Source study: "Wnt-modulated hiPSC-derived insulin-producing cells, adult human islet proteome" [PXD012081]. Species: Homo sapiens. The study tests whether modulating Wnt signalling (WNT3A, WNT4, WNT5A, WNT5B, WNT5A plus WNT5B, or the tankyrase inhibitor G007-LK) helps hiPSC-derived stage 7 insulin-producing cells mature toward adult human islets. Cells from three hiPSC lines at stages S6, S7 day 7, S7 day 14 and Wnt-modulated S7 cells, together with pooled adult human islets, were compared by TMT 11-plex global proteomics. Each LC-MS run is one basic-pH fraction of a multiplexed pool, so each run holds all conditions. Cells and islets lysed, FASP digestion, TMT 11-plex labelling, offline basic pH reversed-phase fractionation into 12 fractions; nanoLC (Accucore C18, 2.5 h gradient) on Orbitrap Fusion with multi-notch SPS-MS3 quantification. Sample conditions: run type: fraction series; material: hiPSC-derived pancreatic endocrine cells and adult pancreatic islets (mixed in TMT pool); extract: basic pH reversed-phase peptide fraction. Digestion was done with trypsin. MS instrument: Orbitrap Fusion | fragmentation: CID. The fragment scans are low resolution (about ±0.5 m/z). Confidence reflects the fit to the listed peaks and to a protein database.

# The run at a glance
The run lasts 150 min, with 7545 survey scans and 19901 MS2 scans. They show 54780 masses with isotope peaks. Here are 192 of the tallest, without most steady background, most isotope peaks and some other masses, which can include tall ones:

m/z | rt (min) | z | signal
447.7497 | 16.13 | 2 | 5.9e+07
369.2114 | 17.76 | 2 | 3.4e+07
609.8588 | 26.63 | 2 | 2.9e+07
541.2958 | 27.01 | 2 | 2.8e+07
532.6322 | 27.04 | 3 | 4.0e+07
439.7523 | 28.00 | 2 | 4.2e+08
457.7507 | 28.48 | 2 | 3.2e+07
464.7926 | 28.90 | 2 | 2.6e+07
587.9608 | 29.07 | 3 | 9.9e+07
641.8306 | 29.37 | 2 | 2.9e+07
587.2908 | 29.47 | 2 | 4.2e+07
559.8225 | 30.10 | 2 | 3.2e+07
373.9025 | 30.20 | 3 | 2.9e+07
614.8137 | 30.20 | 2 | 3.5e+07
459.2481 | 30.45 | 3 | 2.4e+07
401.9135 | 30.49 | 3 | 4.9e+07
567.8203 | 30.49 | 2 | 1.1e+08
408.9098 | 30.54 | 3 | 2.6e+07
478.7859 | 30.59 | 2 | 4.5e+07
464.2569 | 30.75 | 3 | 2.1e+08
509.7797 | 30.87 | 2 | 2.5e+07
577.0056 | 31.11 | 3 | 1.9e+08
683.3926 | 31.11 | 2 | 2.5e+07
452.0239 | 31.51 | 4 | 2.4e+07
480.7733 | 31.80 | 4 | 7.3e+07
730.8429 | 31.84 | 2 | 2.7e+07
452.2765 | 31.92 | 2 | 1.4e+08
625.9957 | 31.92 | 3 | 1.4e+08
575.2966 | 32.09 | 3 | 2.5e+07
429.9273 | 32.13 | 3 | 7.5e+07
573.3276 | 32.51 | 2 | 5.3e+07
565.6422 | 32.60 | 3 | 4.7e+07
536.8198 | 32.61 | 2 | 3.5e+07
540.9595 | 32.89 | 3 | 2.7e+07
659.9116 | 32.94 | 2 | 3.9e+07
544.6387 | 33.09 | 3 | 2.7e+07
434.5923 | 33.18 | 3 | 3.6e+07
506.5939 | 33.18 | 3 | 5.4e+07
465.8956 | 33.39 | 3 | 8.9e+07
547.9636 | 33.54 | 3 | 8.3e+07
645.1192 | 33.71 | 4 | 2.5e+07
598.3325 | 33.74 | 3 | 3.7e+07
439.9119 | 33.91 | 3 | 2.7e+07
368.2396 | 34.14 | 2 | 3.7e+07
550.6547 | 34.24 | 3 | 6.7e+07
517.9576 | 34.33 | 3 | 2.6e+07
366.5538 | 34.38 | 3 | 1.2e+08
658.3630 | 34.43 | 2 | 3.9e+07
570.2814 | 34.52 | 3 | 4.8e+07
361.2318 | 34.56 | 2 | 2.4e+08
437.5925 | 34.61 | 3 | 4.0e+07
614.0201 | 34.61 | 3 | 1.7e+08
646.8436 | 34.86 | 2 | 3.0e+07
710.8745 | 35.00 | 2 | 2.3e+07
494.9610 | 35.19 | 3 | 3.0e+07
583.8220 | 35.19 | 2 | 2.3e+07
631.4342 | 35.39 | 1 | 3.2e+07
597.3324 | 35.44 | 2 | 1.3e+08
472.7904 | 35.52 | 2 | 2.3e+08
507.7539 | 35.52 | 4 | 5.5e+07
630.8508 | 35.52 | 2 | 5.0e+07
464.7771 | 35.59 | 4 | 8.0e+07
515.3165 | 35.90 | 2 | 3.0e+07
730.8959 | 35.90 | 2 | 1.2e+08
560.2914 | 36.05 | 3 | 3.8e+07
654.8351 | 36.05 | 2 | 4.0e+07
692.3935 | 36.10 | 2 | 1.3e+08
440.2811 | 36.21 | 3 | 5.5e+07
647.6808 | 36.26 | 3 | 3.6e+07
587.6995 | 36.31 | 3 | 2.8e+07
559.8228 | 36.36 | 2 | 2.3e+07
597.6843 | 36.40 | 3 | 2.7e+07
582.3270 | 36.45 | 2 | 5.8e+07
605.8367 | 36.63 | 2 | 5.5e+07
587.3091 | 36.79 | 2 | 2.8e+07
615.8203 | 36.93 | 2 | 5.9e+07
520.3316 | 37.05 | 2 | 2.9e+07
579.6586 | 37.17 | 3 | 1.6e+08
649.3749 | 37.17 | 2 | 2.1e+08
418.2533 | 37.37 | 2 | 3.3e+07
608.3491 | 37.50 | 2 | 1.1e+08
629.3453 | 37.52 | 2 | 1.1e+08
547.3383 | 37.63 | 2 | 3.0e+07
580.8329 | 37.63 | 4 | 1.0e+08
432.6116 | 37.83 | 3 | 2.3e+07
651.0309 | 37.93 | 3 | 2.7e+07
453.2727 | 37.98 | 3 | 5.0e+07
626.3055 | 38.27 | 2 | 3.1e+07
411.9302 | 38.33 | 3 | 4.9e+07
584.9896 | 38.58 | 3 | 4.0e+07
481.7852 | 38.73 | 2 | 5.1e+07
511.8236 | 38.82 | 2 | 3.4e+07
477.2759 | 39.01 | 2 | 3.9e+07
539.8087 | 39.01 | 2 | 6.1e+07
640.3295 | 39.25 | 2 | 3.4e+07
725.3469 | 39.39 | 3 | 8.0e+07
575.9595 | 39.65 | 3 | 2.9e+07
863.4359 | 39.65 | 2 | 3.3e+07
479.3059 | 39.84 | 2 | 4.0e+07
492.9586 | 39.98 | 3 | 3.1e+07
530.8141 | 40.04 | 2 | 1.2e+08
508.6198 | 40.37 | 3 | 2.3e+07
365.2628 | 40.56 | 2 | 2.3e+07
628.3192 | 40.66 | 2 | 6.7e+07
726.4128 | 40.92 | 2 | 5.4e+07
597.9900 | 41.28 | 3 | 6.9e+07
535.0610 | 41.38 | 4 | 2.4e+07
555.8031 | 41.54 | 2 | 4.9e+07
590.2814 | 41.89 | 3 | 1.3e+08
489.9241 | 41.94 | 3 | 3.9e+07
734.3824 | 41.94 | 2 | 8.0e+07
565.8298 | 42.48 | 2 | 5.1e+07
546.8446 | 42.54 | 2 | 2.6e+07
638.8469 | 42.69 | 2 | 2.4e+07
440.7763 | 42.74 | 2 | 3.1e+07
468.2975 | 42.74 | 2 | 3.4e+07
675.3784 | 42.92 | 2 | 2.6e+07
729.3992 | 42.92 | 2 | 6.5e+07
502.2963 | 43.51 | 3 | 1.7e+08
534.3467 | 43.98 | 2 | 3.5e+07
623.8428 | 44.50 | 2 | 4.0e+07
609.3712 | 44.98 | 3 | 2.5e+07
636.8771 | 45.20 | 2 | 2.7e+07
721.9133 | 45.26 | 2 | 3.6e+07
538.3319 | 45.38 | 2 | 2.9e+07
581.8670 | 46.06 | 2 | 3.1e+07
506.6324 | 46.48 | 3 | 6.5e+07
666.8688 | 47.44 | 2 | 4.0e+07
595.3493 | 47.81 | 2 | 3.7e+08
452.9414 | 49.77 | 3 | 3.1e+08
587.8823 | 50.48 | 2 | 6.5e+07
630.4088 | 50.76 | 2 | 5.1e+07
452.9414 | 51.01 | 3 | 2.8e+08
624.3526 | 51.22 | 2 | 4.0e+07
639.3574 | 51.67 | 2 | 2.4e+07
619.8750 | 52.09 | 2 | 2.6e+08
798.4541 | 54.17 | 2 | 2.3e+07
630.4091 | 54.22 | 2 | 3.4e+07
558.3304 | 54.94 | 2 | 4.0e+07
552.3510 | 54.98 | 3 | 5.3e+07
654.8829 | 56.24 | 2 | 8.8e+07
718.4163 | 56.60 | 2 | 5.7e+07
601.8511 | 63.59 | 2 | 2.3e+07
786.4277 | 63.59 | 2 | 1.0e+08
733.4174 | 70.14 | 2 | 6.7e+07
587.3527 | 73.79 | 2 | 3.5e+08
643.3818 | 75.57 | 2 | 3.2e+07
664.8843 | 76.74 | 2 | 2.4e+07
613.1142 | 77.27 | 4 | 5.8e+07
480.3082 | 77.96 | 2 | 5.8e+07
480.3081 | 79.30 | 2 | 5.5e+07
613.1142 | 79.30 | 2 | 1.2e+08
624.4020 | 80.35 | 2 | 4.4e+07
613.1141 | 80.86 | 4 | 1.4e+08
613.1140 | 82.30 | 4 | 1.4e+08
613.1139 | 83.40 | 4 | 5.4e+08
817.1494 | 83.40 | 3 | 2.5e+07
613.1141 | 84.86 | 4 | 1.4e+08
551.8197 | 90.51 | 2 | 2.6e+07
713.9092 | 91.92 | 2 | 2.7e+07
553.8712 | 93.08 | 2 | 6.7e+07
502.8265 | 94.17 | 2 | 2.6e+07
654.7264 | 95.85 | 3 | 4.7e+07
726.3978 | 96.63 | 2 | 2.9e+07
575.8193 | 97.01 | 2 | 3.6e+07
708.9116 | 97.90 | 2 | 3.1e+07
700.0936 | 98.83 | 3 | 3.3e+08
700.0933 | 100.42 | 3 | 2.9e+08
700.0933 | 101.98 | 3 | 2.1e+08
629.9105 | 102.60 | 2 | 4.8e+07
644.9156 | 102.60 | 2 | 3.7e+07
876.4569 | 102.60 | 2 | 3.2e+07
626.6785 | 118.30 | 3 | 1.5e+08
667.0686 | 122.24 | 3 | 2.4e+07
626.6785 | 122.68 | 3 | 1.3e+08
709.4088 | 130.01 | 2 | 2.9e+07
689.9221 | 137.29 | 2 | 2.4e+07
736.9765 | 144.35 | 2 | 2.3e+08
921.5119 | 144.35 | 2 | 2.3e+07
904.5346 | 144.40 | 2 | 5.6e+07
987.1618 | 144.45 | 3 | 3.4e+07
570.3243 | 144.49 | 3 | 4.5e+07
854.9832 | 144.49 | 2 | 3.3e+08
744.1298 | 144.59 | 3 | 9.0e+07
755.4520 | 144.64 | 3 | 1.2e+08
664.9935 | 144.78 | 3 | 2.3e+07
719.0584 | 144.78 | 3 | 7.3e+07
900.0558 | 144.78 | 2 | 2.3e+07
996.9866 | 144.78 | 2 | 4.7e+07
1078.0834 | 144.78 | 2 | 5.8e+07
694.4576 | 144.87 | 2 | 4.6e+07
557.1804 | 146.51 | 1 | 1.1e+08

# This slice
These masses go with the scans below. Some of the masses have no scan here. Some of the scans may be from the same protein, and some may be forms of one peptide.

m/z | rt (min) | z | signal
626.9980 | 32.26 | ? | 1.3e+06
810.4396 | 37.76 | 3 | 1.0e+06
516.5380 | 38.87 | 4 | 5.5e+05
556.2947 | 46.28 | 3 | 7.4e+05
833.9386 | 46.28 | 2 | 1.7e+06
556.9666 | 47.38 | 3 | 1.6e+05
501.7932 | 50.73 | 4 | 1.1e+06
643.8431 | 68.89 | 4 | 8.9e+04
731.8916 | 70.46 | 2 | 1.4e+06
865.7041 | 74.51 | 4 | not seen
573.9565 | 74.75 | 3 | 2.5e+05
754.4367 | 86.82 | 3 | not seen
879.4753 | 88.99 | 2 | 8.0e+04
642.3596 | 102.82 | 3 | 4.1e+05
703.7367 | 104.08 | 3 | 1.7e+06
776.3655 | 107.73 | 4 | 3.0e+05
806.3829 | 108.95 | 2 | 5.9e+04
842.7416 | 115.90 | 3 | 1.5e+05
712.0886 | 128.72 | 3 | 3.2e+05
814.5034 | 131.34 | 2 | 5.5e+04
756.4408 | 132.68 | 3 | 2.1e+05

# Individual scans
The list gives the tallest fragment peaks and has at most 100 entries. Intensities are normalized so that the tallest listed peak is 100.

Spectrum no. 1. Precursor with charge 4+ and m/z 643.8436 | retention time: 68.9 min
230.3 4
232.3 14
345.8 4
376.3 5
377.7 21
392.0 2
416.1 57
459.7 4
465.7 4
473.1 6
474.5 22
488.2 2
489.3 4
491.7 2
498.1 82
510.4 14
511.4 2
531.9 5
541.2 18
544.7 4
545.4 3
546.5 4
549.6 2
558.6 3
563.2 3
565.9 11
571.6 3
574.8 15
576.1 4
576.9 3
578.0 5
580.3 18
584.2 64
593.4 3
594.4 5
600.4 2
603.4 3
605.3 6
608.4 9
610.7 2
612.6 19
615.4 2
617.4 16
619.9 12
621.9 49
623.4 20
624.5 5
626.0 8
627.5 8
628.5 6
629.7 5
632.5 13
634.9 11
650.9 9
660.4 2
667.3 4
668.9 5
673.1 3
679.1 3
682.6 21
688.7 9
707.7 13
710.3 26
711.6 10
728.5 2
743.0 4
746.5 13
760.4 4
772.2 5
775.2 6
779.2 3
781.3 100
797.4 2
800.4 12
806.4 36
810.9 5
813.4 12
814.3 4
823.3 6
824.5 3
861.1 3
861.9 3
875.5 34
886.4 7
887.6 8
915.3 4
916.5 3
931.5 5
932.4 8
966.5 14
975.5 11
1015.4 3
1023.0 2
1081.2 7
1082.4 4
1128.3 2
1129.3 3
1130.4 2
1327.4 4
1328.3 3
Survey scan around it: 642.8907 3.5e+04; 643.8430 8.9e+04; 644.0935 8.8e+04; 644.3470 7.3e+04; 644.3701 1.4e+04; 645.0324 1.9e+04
Annotation: [(232.3, "y2 +GR"), (510.4, "y4 +YD"), (623.4, "y5 +I"), (710.3, "y6 +S"), (565.9, "b4^2"), (746.5, "b7^2 +DMD"), (875.5, "b9^2 +EE"), (584.2, "b9^3"), (621.9, "b10^3 +I"), (975.5, "b11^2 +S"), (650.9, "b11^3"), (781.3, "b14^3 +IYD"), (800.4, "b15^3 +G"), (541.2, "y9^2 or b8^3"), (511.4, "y4 iso1"), (624.5, "y5 iso1")]
Putative peptide: [+229.1629]-AK[+229.1629]K[+229.1629]DDMDEEISIYDGR
P(correct): 0.99
Source protein: Calmegin (CLGN, O14967)

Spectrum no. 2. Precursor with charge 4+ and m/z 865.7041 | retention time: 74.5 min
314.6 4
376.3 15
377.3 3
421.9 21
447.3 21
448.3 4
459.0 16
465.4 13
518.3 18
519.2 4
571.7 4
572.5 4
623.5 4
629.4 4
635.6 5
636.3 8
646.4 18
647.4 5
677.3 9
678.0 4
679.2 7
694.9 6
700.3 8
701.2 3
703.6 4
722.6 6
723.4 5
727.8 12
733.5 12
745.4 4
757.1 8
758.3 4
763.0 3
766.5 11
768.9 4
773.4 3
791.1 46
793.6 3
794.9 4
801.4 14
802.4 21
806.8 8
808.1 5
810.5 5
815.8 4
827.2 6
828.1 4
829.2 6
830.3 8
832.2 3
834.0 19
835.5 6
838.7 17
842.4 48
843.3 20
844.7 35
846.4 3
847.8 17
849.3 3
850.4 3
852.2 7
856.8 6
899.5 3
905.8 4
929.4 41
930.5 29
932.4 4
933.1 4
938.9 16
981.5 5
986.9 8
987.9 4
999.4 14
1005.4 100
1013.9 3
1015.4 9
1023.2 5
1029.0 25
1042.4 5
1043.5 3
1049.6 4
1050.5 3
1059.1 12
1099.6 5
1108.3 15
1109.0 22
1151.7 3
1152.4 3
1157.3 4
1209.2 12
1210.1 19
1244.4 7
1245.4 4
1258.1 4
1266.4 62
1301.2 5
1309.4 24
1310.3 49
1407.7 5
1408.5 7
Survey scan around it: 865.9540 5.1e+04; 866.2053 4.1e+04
Annotation: [(376.3, "y1 +K[+229.1629]"), (447.3, "y2 +A"), (518.3, "y3 +A"), (646.4, "y4 +Q"), (745.4, "y5 +V"), (842.4, "y6 +P"), (421.9, "y6^2"), (465.4, "y7^2 +S"), (801.4, "y14^2"), (459.0, "b6^2"), (766.5, "b12^2"), (802.4, "b13^2 +A"), (986.9, "b16^2 +QQN"), (1015.4, "b17^2 +G"), (1059.1, "b18^2 +S"), (1109.0, "b19^2 +V"), (1266.4, "b22^2 +SDI"), (1309.4, "b23^2 +S"), (1407.7, "b25^2 +PV"), (899.5, "b6-NH3"), (929.4, "y16^2 or y7"), (377.3, "y1 iso1"), (448.3, "y2 iso1"), (519.2, "y3 iso1"), (647.4, "y4 iso1"), (843.3, "y6 iso1")]
Putative peptide: [+229.1629]-ARPSQFPEQSSSAQQNGSVSDISPVQAAK[+229.1629]
P(correct): 0.99
Source protein: Kinesin-like protein KIF2A (KIF2A, O00139)

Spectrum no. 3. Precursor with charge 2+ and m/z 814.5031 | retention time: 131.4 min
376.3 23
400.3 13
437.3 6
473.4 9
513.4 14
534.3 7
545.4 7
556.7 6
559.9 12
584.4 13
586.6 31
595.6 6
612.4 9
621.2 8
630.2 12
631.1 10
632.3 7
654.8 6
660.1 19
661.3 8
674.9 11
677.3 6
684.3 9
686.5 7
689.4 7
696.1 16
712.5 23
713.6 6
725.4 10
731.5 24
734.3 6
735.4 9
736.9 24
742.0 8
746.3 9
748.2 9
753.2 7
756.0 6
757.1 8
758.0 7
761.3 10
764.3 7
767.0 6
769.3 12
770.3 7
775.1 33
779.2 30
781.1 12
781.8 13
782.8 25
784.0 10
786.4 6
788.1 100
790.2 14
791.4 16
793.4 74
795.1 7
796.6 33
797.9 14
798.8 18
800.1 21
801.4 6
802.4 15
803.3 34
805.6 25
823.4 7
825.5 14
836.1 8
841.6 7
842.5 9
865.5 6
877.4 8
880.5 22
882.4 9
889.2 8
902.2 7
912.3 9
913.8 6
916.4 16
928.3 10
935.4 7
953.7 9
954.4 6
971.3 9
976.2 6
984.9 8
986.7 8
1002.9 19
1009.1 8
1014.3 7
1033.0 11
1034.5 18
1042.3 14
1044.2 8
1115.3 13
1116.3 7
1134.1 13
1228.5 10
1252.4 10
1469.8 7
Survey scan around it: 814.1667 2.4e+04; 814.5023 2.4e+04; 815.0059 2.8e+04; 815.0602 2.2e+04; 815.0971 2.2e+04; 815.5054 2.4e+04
Annotation: [(376.3, "y1 +K[+229.1629]"), (586.6, "y3 +PI"), (746.3, "y4 +C[+57.0215]"), (803.3, "y5 +G"), (916.4, "y6 +L"), (1228.5, "y9 +LAQ"), (400.3, "b2 +[+229.1629]-AV"), (513.4, "b3 +L"), (584.4, "b4 +A"), (712.5, "b5 +Q"), (825.5, "b6 +L"), (882.4, "b7 +G"), (786.4, "y5-NH3"), (865.5, "b7-NH3"), (805.6, "precursor-H2O^2"), (713.6, "b5 iso1")]
Putative peptide: [+229.1629]-AVLAQLGC[+57.0215]PIK[+229.1629]
P(correct): 0.99
Source protein: NLR family member X1 (NLRX1, Q86UT6)

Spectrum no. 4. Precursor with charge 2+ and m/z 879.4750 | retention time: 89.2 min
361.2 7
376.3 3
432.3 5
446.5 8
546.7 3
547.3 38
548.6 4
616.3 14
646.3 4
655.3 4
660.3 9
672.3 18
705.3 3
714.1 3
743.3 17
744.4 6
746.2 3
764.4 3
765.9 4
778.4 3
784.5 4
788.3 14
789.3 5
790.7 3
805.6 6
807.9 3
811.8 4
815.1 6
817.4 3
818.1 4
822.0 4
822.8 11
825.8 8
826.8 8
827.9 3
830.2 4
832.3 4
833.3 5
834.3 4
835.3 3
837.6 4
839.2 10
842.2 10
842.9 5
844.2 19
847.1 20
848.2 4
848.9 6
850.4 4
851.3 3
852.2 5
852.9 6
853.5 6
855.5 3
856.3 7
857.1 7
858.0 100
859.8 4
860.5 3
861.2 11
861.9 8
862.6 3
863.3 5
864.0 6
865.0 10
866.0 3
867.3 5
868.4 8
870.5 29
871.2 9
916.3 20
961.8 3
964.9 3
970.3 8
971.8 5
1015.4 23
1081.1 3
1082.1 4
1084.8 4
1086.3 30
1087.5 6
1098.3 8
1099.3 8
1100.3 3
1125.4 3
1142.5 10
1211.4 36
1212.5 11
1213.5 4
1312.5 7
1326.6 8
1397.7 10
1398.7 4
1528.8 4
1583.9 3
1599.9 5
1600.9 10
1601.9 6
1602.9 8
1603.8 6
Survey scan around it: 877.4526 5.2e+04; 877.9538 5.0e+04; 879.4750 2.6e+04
Annotation: [(672.3, "y6"), (743.3, "y7 +A"), (842.2, "y8 +V"), (970.3, "y9 +Q"), (1211.4, "y11 +LQ"), (1326.6, "y12 +D"), (1397.7, "y13 +A"), (361.2, "b1 +[+229.1629]-M"), (432.3, "b2 +A"), (547.3, "b3 +D"), (660.3, "b4 +L"), (788.3, "b5 +Q"), (916.3, "b6 +Q"), (1015.4, "b7 +V"), (1583.9, "b13"), (870.5, "precursor-H2O^2"), (744.4, "y7 iso1"), (789.3, "b5 iso1"), (1212.5, "y11 iso1"), (1398.7, "y13 iso1")]
Putative peptide: [+229.1629]-MADLQQVAPEATVR
P(correct): 0.99
Source protein: Divergent protein kinase domain 1B (DIPK1B, Q5VUD6)

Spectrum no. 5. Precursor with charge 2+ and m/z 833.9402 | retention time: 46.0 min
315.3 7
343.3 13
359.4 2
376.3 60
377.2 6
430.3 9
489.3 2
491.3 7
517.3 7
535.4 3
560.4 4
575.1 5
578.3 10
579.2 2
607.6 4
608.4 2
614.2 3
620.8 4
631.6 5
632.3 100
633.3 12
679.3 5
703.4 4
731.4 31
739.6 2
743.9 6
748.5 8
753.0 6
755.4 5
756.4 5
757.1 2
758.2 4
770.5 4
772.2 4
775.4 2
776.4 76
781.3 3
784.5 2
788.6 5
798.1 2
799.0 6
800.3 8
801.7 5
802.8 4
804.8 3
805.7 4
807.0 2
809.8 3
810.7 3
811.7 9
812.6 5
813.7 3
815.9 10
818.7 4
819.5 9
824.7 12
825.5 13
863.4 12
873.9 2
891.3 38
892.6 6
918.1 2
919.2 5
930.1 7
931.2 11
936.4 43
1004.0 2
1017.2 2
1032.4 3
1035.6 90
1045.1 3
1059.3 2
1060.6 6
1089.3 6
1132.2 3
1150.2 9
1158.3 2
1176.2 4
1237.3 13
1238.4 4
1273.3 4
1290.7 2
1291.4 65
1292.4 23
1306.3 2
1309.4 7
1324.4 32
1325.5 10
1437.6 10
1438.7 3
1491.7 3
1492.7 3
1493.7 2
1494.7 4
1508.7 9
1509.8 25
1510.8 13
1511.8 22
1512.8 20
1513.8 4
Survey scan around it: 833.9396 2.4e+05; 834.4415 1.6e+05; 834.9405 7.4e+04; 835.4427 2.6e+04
Annotation: [(376.3, "y1 +K[+229.1629]"), (491.3, "y2 +D"), (578.3, "y3 +S"), (679.3, "y4 +T"), (776.4, "y5 +P"), (936.4, "y6 +C[+57.0215]"), (1035.6, "y7 +V"), (1150.2, "y8 +D"), (1237.3, "y9 +S"), (1324.4, "y10 +S"), (343.3, "b1 +[+229.1629]-L"), (430.3, "b2 +S"), (517.3, "b3 +S"), (632.3, "b4 +D"), (731.4, "b5 +V"), (891.3, "b6 +C[+57.0215]"), (1291.4, "b10"), (560.4, "y3-H2O"), (614.2, "b4-H2O"), (315.3, "a1"), (489.3, "a3"), (703.4, "a5"), (863.4, "a6"), (824.7, "precursor-H2O^2"), (377.2, "y1 iso1"), (579.2, "y3 iso1"), (633.3, "b4 iso1"), (1238.4, "y9 iso1"), (1292.4, "b10 iso1"), (1325.5, "y10 iso1")]
Putative peptide: [+229.1629]-LSSDVC[+57.0215]PTSDK[+229.1629]
P(correct): 0.99
Source protein: Cation-independent mannose-6-phosphate receptor (IGF2R, P11717)

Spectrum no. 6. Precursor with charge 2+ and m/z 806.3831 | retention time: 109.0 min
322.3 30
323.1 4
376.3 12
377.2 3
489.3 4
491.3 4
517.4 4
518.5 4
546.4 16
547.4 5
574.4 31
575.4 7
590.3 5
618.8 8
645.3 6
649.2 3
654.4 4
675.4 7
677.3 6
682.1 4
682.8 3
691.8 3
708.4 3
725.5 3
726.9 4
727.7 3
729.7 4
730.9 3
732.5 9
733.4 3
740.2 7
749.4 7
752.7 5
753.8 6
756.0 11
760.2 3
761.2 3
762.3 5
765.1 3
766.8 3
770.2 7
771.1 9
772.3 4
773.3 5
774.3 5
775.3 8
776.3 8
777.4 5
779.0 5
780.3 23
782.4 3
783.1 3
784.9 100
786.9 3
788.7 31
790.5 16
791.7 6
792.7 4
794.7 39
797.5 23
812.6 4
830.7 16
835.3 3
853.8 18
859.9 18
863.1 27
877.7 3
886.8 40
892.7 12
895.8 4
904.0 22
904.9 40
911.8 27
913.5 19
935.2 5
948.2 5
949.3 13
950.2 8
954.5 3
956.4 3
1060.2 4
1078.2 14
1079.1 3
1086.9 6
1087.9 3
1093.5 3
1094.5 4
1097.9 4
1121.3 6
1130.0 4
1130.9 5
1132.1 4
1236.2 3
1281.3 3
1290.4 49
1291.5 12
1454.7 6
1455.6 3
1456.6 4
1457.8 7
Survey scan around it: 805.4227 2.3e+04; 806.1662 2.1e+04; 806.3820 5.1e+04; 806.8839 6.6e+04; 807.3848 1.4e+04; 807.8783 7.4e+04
Annotation: [(322.3, "y2 +FR"), (935.2, "y7"), (1121.3, "y8 +W"), (1281.3, "y9 +C[+57.0215]"), (677.3, "b3 +[+229.1629]-TC[+57.0215]W"), (863.1, "b4 +W"), (1078.2, "b6 +SQ"), (1290.4, "b8 +PD"), (1060.2, "b6-H2O"), (649.2, "a3"), (835.3, "a4"), (797.5, "precursor-H2O^2"), (1079.1, "b6 iso1"), (1291.5, "b8 iso1")]
Putative peptide: [+229.1629]-TC[+57.0215]WWSQPDFR
P(correct): 0.98
Source protein: Protein Wnt-3a (WNT3A, P56704)

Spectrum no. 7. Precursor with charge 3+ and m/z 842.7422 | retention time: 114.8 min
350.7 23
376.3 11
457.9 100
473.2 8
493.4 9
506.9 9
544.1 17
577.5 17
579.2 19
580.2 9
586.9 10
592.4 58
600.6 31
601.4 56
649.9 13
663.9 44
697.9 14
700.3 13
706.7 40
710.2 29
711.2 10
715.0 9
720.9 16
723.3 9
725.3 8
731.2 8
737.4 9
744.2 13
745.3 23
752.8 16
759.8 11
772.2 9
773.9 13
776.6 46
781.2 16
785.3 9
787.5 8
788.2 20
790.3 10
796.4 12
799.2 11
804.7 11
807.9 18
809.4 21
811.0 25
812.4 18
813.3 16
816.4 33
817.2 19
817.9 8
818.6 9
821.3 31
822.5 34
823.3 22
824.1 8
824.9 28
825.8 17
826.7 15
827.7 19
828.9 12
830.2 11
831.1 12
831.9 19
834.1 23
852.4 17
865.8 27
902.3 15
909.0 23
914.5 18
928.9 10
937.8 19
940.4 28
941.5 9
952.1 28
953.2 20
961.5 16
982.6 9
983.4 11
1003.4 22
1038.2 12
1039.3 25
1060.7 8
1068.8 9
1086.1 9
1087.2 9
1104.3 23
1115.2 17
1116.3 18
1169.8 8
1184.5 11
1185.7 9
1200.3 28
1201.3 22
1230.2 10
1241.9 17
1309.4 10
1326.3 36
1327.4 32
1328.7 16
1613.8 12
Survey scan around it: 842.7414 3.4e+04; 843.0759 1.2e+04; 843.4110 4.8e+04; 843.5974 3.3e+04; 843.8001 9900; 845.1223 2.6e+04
Annotation: [(579.2, "y4"), (710.2, "y5 +M"), (952.1, "y7 +EI"), (1115.2, "y8 +Y"), (1326.3, "y10 +PN"), (663.9, "y10^2"), (720.9, "y11^2 +N"), (700.3, "b4"), (350.7, "b4^2"), (799.2, "b5 +V"), (457.9, "b6^2 +D"), (1200.3, "b9 +ATN"), (600.6, "b9^2"), (706.7, "b11^2 +PN"), (852.4, "b13^2 +YE"), (909.0, "b14^2 +I"), (781.2, "b5-H2O"), (580.2, "y4 iso1"), (711.2, "y5 iso1"), (953.2, "y7 iso1"), (1201.3, "b9 iso1"), (1327.4, "y10 iso1")]
Putative peptide: [+229.1629]-RAQDVDATNPNYEIMC[+57.0215]MIR
P(correct): 0.99
Source protein: Kinesin-like protein KIF2A (KIF2A, O00139)

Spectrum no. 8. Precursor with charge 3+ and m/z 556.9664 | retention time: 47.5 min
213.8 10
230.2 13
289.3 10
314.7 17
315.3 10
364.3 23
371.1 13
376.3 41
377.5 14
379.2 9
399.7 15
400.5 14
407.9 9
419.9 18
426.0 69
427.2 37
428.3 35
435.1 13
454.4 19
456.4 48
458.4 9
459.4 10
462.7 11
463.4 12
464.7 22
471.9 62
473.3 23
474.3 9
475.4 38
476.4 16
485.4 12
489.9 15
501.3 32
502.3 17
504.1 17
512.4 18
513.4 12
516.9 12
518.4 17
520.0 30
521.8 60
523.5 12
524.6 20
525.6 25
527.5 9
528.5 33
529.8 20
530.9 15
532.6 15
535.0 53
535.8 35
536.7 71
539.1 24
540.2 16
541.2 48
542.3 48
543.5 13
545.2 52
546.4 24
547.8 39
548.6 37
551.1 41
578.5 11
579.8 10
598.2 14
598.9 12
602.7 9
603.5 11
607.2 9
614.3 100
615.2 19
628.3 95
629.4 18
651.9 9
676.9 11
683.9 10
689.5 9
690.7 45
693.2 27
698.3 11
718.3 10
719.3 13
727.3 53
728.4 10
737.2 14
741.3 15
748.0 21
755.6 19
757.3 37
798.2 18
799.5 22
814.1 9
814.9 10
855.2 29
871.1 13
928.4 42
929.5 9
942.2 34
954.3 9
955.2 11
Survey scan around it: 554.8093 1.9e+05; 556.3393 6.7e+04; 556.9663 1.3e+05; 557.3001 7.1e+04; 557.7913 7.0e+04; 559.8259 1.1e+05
Annotation: [(426.0, "y3 +HNR"), (541.2, "y4 +D"), (628.3, "y5 +S"), (741.3, "y6 +I"), (798.2, "y7 +G"), (399.7, "y7^2"), (855.2, "y8 +G"), (942.2, "y9 +S"), (471.9, "y9^2"), (528.5, "y10^2 +L"), (501.3, "b3 +[+229.1629]-DGV"), (614.3, "b4 +L"), (727.3, "b5 +L"), (928.4, "b8 +SGG"), (464.7, "b8^2"), (521.8, "b9^2 +I"), (690.7, "b12^2 +SDH"), (748.0, "b13^2 +N"), (551.1, "precursor-H2O^3"), (615.2, "b4 iso1"), (629.4, "y5 iso1"), (728.4, "b5 iso1"), (929.5, "b8 iso1")]
Putative peptide: [+229.1629]-DGVLLSGGISDHNR
P(correct): 0.99
Source protein: Protein sidekick-2 (SDK2, Q58EX2)

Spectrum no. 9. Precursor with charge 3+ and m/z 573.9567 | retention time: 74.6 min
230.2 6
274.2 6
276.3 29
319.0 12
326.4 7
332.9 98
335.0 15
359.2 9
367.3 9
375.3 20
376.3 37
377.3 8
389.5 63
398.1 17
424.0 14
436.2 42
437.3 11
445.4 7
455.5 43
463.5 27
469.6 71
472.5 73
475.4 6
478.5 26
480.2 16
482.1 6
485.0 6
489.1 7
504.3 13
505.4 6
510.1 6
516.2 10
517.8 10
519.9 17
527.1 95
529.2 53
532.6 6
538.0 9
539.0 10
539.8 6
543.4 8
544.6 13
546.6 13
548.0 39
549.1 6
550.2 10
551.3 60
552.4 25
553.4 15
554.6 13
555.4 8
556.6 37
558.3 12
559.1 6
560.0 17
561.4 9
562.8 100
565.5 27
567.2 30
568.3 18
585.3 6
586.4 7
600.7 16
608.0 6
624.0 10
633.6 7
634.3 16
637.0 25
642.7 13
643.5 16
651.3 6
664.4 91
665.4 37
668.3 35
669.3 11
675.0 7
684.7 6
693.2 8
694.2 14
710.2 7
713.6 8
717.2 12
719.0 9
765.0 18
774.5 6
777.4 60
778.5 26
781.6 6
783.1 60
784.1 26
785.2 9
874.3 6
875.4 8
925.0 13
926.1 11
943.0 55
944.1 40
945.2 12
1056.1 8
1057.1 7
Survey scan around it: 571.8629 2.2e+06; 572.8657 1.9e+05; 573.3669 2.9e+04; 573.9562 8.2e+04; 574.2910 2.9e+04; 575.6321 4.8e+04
Annotation: [(335.0, "y2 +C[+57.0215]R"), (436.2, "y3 +T"), (567.2, "y4 +M"), (668.3, "y5 +T"), (783.1, "y6 +D"), (943.0, "y7 +C[+57.0215]"), (472.5, "y7^2"), (529.2, "y8^2 +L"), (585.3, "y9^2 +L"), (367.3, "b1 +[+229.1629]-H"), (480.2, "b2 +L"), (551.3, "b3 +A"), (276.3, "b3^2"), (664.4, "b4 +L"), (332.9, "b4^2"), (777.4, "b5 +L"), (389.5, "b5^2"), (469.6, "b6^2 +C[+57.0215]"), (527.1, "b7^2 +D"), (642.7, "b9^2 +TM"), (693.2, "b10^2 +T"), (550.2, "y4-NH3"), (517.8, "b7-H2O^2"), (437.3, "y3 iso1"), (552.4, "b3 iso1"), (665.4, "b4 iso1"), (669.3, "y5 iso1"), (778.5, "b5 iso1"), (784.1, "y6 iso1"), (944.1, "y7 iso1")]
Putative peptide: [+229.1629]-HLALLC[+57.0215]DTMTC[+57.0215]R
P(correct): 0.99
Source protein: DNA-directed RNA polymerase II subunit RPB1 (POLR2A, P24928)

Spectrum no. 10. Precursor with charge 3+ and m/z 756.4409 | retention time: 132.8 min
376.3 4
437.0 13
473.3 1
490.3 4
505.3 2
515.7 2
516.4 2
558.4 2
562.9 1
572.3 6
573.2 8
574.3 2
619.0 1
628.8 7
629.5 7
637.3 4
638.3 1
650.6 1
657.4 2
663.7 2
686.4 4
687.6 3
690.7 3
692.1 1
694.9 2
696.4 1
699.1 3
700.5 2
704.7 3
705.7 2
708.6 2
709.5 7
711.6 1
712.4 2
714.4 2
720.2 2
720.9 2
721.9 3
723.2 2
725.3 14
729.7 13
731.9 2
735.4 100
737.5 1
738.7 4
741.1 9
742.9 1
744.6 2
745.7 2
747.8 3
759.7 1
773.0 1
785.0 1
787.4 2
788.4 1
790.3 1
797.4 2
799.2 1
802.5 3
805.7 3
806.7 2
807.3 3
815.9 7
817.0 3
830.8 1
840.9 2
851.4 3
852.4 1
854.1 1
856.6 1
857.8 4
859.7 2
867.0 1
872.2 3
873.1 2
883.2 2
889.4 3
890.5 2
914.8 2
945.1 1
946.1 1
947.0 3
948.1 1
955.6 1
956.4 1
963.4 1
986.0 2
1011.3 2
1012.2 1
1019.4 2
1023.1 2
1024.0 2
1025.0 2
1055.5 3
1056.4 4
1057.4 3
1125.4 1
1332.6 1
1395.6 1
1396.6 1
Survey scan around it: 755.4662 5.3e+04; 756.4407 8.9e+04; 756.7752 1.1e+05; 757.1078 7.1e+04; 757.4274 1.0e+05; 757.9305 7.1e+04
Annotation: [(376.3, "y1 +K[+229.1629]"), (490.3, "y2 +N"), (637.3, "y3 +M[+15.9949]"), (851.4, "y5 +TL"), (437.0, "b4^2"), (572.3, "b7^2 +GTI"), (815.9, "b11^2"), (889.4, "b12^2 +M[+15.9949]"), (729.7, "a3"), (638.3, "y3 iso1"), (852.4, "y5 iso1")]
Putative peptide: [+229.1629]-GLK[+229.1629]DGTILC[+57.0215]TLM[+15.9949]NK[+229.1629]
P(correct): 0.99
Source protein: Calponin-2 (CNN2, Q99439)

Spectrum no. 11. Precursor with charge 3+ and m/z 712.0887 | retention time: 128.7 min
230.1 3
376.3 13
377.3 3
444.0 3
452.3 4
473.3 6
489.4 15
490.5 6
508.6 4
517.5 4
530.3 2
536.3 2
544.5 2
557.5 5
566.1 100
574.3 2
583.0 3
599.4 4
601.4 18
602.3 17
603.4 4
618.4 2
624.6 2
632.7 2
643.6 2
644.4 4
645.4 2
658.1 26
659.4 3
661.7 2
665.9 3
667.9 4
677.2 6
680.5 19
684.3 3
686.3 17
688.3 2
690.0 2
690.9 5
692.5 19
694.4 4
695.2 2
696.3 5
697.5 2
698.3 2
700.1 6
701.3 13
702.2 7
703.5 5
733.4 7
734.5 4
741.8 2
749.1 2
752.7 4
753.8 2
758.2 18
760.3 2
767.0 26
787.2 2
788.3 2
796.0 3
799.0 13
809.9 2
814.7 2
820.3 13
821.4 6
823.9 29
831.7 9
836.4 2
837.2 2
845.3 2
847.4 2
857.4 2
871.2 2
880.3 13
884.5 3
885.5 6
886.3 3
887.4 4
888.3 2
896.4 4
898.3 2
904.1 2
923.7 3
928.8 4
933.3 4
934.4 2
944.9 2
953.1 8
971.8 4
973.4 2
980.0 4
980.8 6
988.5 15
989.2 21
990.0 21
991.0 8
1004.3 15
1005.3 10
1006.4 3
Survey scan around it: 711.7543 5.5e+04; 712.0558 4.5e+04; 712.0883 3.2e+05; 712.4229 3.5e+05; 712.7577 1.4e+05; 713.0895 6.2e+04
Annotation: [(376.3, "y1 +K[+229.1629]"), (489.4, "y2 +I"), (733.4, "y4 +MI"), (820.3, "y5 +S"), (1004.3, "y7 +AL"), (831.7, "y11^2"), (473.3, "b2 +[+229.1629]-NE"), (566.1, "b6^2"), (601.4, "b7^2 +A"), (658.1, "b8^2 +L"), (701.3, "b9^2 +S"), (767.0, "b10^2 +M"), (823.9, "b11^2 +I"), (880.3, "b12^2 +I"), (692.5, "b9-H2O^2"), (377.3, "y1 iso1"), (490.5, "y2 iso1"), (734.5, "y4 iso1"), (821.4, "y5 iso1"), (1005.3, "y7 iso1")]
Putative peptide: [+229.1629]-NEAK[+229.1629]NDALSMIIK[+229.1629]
P(correct): 0.99
Source protein: Ubiquitin carboxyl-terminal hydrolase 9X (USP9X, Q93008) (or a close relative)

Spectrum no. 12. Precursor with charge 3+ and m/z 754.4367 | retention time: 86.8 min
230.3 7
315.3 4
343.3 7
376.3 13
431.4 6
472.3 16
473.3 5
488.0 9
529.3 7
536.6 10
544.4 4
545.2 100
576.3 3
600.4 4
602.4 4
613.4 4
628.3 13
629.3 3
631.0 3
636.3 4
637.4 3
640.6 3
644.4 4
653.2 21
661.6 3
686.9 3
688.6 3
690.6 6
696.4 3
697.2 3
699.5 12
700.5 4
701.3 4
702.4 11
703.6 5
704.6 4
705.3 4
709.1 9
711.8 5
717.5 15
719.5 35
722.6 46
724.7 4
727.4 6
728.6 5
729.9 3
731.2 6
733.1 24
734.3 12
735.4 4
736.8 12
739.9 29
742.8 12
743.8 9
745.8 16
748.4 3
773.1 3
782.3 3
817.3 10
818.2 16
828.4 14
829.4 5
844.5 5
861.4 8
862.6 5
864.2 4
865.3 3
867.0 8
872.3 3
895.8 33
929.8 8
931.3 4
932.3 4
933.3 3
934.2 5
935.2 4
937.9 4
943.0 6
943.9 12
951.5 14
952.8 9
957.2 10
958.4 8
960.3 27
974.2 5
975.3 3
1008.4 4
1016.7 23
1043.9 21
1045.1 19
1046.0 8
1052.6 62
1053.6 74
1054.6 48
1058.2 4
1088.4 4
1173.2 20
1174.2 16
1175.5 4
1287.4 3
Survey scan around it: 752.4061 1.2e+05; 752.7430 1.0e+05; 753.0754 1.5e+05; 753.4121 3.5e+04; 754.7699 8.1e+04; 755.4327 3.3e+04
Annotation: [(376.3, "y1 +K[+229.1629]"), (861.4, "y3 +QK[+229.1629]"), (488.0, "y4^2 +L"), (653.2, "y7^2 +TDN"), (717.5, "y8^2 +E"), (817.3, "y10^2 +AE"), (867.0, "y11^2 +V"), (895.8, "y12^2 +G"), (960.3, "y13^2 +E"), (343.3, "b1 +[+229.1629]-L"), (472.3, "b2 +E"), (529.3, "b3 +G"), (628.3, "b4 +V"), (699.5, "b5 +A"), (828.4, "b6 +E"), (1287.4, "b10"), (943.9, "b13^2 +LQK[+229.1629]"), (545.2, "y10^3 or y5^2"), (473.3, "b2 iso1"), (629.3, "b4 iso1"), (700.5, "b5 iso1"), (829.4, "b6 iso1"), (862.6, "y3 iso1")]
Putative peptide: [+229.1629]-LEGVAEETDNLQK[+229.1629]K[+229.1629]
P(correct): 0.99
Source protein: Laminin subunit alpha-1 (LAMA1, P25391)

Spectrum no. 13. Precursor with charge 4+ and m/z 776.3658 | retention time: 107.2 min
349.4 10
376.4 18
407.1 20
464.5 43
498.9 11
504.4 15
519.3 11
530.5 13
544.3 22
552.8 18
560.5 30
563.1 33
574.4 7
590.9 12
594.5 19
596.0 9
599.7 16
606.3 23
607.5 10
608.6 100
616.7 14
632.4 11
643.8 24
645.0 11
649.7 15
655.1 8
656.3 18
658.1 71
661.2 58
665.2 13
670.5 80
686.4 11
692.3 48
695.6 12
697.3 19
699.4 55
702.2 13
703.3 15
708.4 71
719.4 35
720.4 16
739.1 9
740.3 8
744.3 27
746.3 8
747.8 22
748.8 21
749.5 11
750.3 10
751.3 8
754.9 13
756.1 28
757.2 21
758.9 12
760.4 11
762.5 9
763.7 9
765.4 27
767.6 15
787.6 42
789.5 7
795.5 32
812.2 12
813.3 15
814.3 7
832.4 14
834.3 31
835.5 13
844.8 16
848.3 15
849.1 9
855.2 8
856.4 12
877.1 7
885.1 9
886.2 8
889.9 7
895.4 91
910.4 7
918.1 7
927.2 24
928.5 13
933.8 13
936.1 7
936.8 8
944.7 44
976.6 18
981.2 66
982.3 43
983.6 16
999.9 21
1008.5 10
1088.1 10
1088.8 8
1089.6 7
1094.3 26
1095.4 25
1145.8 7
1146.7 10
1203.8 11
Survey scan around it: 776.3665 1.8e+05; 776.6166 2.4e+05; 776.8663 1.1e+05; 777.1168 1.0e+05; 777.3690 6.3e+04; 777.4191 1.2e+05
Annotation: [(519.3, "y5"), (606.3, "y6 +S"), (719.4, "y7 +L"), (834.3, "y8 +D"), (981.2, "y9 +F"), (1094.3, "y10 +L"), (695.6, "y13^2 +TGH"), (739.1, "y14^2 +S"), (787.6, "y15^2 +P"), (895.4, "y17^2 +TN"), (944.7, "y18^2 +V"), (1008.5, "y19^2 +Q"), (1088.8, "y20^2 +C[+57.0215]"), (1145.8, "y21^2 +D"), (1203.8, "y22^2 +D"), (697.3, "b4"), (812.2, "b5 +D"), (927.2, "b6 +D"), (544.3, "b7^2 +C[+57.0215]"), (608.6, "b8^2 +Q"), (658.1, "b9^2 +V"), (708.4, "b10^2 +T"), (765.4, "b11^2 +N"), (936.8, "b15^2"), (670.5, "b16^3 +H"), (795.5, "b19^3 +LFD"), (910.4, "b6-NH3"), (607.5, "y6 iso1"), (720.4, "y7 iso1"), (982.3, "y9 iso1")]
Putative peptide: [+229.1629]-SNEHDDC[+57.0215]QVTNPSTGHLFDLSSLSGR
P(correct): 0.99
Source protein: Cation-independent mannose-6-phosphate receptor (IGF2R, P11717)

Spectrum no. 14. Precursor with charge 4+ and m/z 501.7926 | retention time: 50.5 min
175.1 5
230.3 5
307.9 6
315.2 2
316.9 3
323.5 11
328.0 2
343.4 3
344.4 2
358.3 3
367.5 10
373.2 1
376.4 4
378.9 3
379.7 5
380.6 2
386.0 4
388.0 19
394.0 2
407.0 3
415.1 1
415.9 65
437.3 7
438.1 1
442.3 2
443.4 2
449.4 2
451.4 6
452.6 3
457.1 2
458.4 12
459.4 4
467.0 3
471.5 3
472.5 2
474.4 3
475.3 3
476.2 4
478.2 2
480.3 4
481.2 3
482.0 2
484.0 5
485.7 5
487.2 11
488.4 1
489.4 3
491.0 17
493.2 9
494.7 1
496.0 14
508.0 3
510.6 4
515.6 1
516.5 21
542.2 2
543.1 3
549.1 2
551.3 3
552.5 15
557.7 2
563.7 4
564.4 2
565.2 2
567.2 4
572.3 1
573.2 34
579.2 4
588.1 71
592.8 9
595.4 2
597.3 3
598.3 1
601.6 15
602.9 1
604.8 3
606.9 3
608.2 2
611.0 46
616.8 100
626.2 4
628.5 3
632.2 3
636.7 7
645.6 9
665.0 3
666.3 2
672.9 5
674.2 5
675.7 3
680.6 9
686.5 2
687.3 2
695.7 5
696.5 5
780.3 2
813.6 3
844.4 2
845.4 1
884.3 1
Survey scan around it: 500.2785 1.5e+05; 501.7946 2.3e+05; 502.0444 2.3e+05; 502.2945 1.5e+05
Annotation: [(175.1, "y1 +R"), (323.5, "y3^2 +K[+229.1629]L"), (388.0, "y4^2 +E"), (496.0, "y6^2 +SE"), (552.5, "y7^2 +I"), (588.1, "y8^2 +A"), (516.5, "y11^3 +RTD"), (343.4, "b1 +[+229.1629]-I"), (458.4, "b2 +D"), (415.9, "b5^2 +RTD"), (680.6, "b10^2"), (573.2, "b11^3 +K[+229.1629]"), (611.0, "b12^3 +L"), (487.2, "y6-H2O^2 or y6-NH3^2"), (645.6, "y3 or y9^2"), (459.4, "b2 iso1")]
Putative peptide: [+229.1629]-IDRTDAISEEK[+229.1629]LR
P(correct): 0.99
Source protein: Small COPII coat GTPase SAR1A (SAR1A, Q9NR31)

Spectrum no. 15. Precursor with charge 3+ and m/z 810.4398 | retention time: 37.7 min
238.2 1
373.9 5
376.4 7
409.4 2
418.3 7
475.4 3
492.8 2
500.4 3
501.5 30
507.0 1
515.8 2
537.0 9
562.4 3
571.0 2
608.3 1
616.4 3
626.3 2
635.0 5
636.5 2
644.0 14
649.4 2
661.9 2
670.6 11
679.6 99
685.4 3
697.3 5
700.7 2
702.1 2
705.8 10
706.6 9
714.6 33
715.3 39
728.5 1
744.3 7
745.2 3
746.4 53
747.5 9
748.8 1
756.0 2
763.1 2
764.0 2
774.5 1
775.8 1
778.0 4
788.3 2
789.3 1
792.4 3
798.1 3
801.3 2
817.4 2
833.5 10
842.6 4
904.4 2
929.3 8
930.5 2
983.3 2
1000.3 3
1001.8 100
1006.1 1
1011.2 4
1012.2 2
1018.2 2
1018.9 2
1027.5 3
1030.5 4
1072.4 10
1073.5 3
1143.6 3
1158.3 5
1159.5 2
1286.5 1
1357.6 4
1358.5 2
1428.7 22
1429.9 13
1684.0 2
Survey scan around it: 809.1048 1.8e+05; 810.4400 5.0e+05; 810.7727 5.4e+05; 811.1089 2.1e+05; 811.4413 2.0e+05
Annotation: [(376.4, "y1 +K[+229.1629]"), (475.4, "y2 +V"), (562.4, "y3 +S"), (649.4, "y4 +S"), (746.4, "y5 +P"), (373.9, "y5^2"), (817.4, "y6 +A"), (904.4, "y7 +S"), (1001.8, "y8 +P"), (501.5, "y8^2"), (1072.4, "y9 +A"), (537.0, "y9^2"), (1143.6, "y10 +A"), (636.5, "y11^2 +Q"), (418.3, "b2 +[+229.1629]-ST"), (616.4, "b4 +PT"), (744.3, "b5 +Q"), (929.3, "b7 +GQ"), (1030.5, "b8 +T"), (644.0, "b10^2 +QQ"), (1357.6, "b11 +A"), (679.6, "b11^2"), (1428.7, "b12 +A"), (715.3, "b12^2"), (842.6, "b15^2 +PSA"), (1027.5, "b19^2"), (635.0, "b10-H2O^2"), (670.6, "b11-H2O^2"), (705.8, "b12-H2O^2"), (833.5, "b15-H2O^2"), (745.2, "b5 iso1"), (747.5, "y5 iso1"), (930.5, "b7 iso1"), (1073.5, "y9 iso1"), (1358.5, "b11 iso1")]
Putative peptide: [+229.1629]-STPTQGQTQQAAPSAPSSVK[+229.1629]
P(correct): 0.99
Source protein: Protein sidekick-2 (SDK2, Q58EX2)

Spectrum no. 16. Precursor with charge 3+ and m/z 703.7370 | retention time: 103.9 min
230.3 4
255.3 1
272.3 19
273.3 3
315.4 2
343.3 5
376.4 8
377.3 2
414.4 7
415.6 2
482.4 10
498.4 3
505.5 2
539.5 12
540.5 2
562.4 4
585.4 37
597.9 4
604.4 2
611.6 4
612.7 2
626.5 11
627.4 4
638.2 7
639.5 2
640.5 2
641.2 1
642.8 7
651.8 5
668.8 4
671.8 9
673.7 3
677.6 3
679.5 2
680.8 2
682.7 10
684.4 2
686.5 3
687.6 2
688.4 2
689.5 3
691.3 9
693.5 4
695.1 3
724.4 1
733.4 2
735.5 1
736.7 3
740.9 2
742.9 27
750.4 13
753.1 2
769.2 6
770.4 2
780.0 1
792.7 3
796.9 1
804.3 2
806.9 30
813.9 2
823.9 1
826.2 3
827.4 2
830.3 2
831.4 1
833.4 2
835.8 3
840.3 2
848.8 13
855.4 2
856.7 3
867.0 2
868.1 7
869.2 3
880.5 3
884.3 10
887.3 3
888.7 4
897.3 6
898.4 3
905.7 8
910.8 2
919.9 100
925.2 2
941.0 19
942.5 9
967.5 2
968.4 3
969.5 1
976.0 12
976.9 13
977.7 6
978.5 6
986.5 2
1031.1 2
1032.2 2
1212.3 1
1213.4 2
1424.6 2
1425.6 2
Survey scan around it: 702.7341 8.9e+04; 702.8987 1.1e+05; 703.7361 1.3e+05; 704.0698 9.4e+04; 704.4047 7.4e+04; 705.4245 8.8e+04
Annotation: [(272.3, "y2 +PR"), (498.4, "y4 +PE"), (611.6, "y5 +L"), (585.4, "y8^2 +SK[+229.1629]L"), (848.8, "y13^2"), (884.3, "y14^2 +A"), (343.3, "b1 +[+229.1629]-L"), (414.4, "b2 +A"), (626.5, "b4 +PD"), (693.5, "b9^2"), (750.4, "b10^2 +L"), (806.9, "b11^2 +L"), (919.9, "b13^2 +PE"), (679.5, "b5-H2O"), (612.7, "y5 iso1"), (627.4, "b4 iso1")]
Putative peptide: [+229.1629]-LAPDAEDSK[+229.1629]LLPEPR
P(correct): 0.99
Source protein: Laminin subunit alpha-1 (LAMA1, P25391)

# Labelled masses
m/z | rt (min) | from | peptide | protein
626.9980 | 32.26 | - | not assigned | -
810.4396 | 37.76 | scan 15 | [+229.1629]-STPTQGQTQQAAPSAPSSVK[+229.1629] | SDK2
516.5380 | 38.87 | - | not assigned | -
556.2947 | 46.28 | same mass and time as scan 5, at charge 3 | [+229.1629]-LSSDVC[+57.0215]PTSDK[+229.1629] | IGF2R
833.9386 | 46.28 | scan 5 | [+229.1629]-LSSDVC[+57.0215]PTSDK[+229.1629] | IGF2R
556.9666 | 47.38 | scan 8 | [+229.1629]-DGVLLSGGISDHNR | SDK2
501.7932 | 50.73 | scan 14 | [+229.1629]-IDRTDAISEEK[+229.1629]LR | SAR1A
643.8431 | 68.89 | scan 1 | [+229.1629]-AK[+229.1629]K[+229.1629]DDMDEEISIYDGR | CLGN
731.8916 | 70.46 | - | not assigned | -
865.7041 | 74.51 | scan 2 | [+229.1629]-ARPSQFPEQSSSAQQNGSVSDISPVQAAK[+229.1629] | KIF2A
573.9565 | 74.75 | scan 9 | [+229.1629]-HLALLC[+57.0215]DTMTC[+57.0215]R | POLR2A
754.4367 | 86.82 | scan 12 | [+229.1629]-LEGVAEETDNLQK[+229.1629]K[+229.1629] | LAMA1
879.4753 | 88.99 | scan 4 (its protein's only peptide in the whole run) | [+229.1629]-MADLQQVAPEATVR | DIPK1B (rests on one peptide)
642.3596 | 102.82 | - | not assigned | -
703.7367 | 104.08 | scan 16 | [+229.1629]-LAPDAEDSK[+229.1629]LLPEPR | LAMA1
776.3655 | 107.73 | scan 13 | [+229.1629]-SNEHDDC[+57.0215]QVTNPSTGHLFDLSSLSGR | IGF2R
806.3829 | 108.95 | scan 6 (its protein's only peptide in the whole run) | [+229.1629]-TC[+57.0215]WWSQPDFR | WNT3A (rests on one peptide)
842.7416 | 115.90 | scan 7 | [+229.1629]-RAQDVDATNPNYEIMC[+57.0215]MIR | KIF2A
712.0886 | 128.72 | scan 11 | [+229.1629]-NEAK[+229.1629]NDALSMIIK[+229.1629] | USP9X (or a close relative)
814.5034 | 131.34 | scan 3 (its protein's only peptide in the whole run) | [+229.1629]-AVLAQLGC[+57.0215]PIK[+229.1629] | NLRX1 (rests on one peptide)
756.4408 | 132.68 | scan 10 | [+229.1629]-GLK[+229.1629]DGTILC[+57.0215]TLM[+15.9949]NK[+229.1629] | CNN2

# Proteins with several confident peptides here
- Scans 2 and 7: 2 peptides of Kinesin-like protein KIF2A (KIF2A, O00139). These scans cover residues 118-146 and 184-202 of its 706 residues.
- Scans 5 and 13: 2 peptides of Cation-independent mannose-6-phosphate receptor (IGF2R, P11717). These scans cover residues 1265-1275 and 1510-1535 of its 2491 residues.
- Scans 8 and 15: 2 peptides of Protein sidekick-2 (SDK2, Q58EX2). These scans cover residues 254-267 and 1712-1731 of its 2172 residues.
- Scans 12 and 16: 2 peptides of Laminin subunit alpha-1 (LAMA1, P25391). These scans cover residues 1619-1632 and 2681-2695 of its 3075 residues.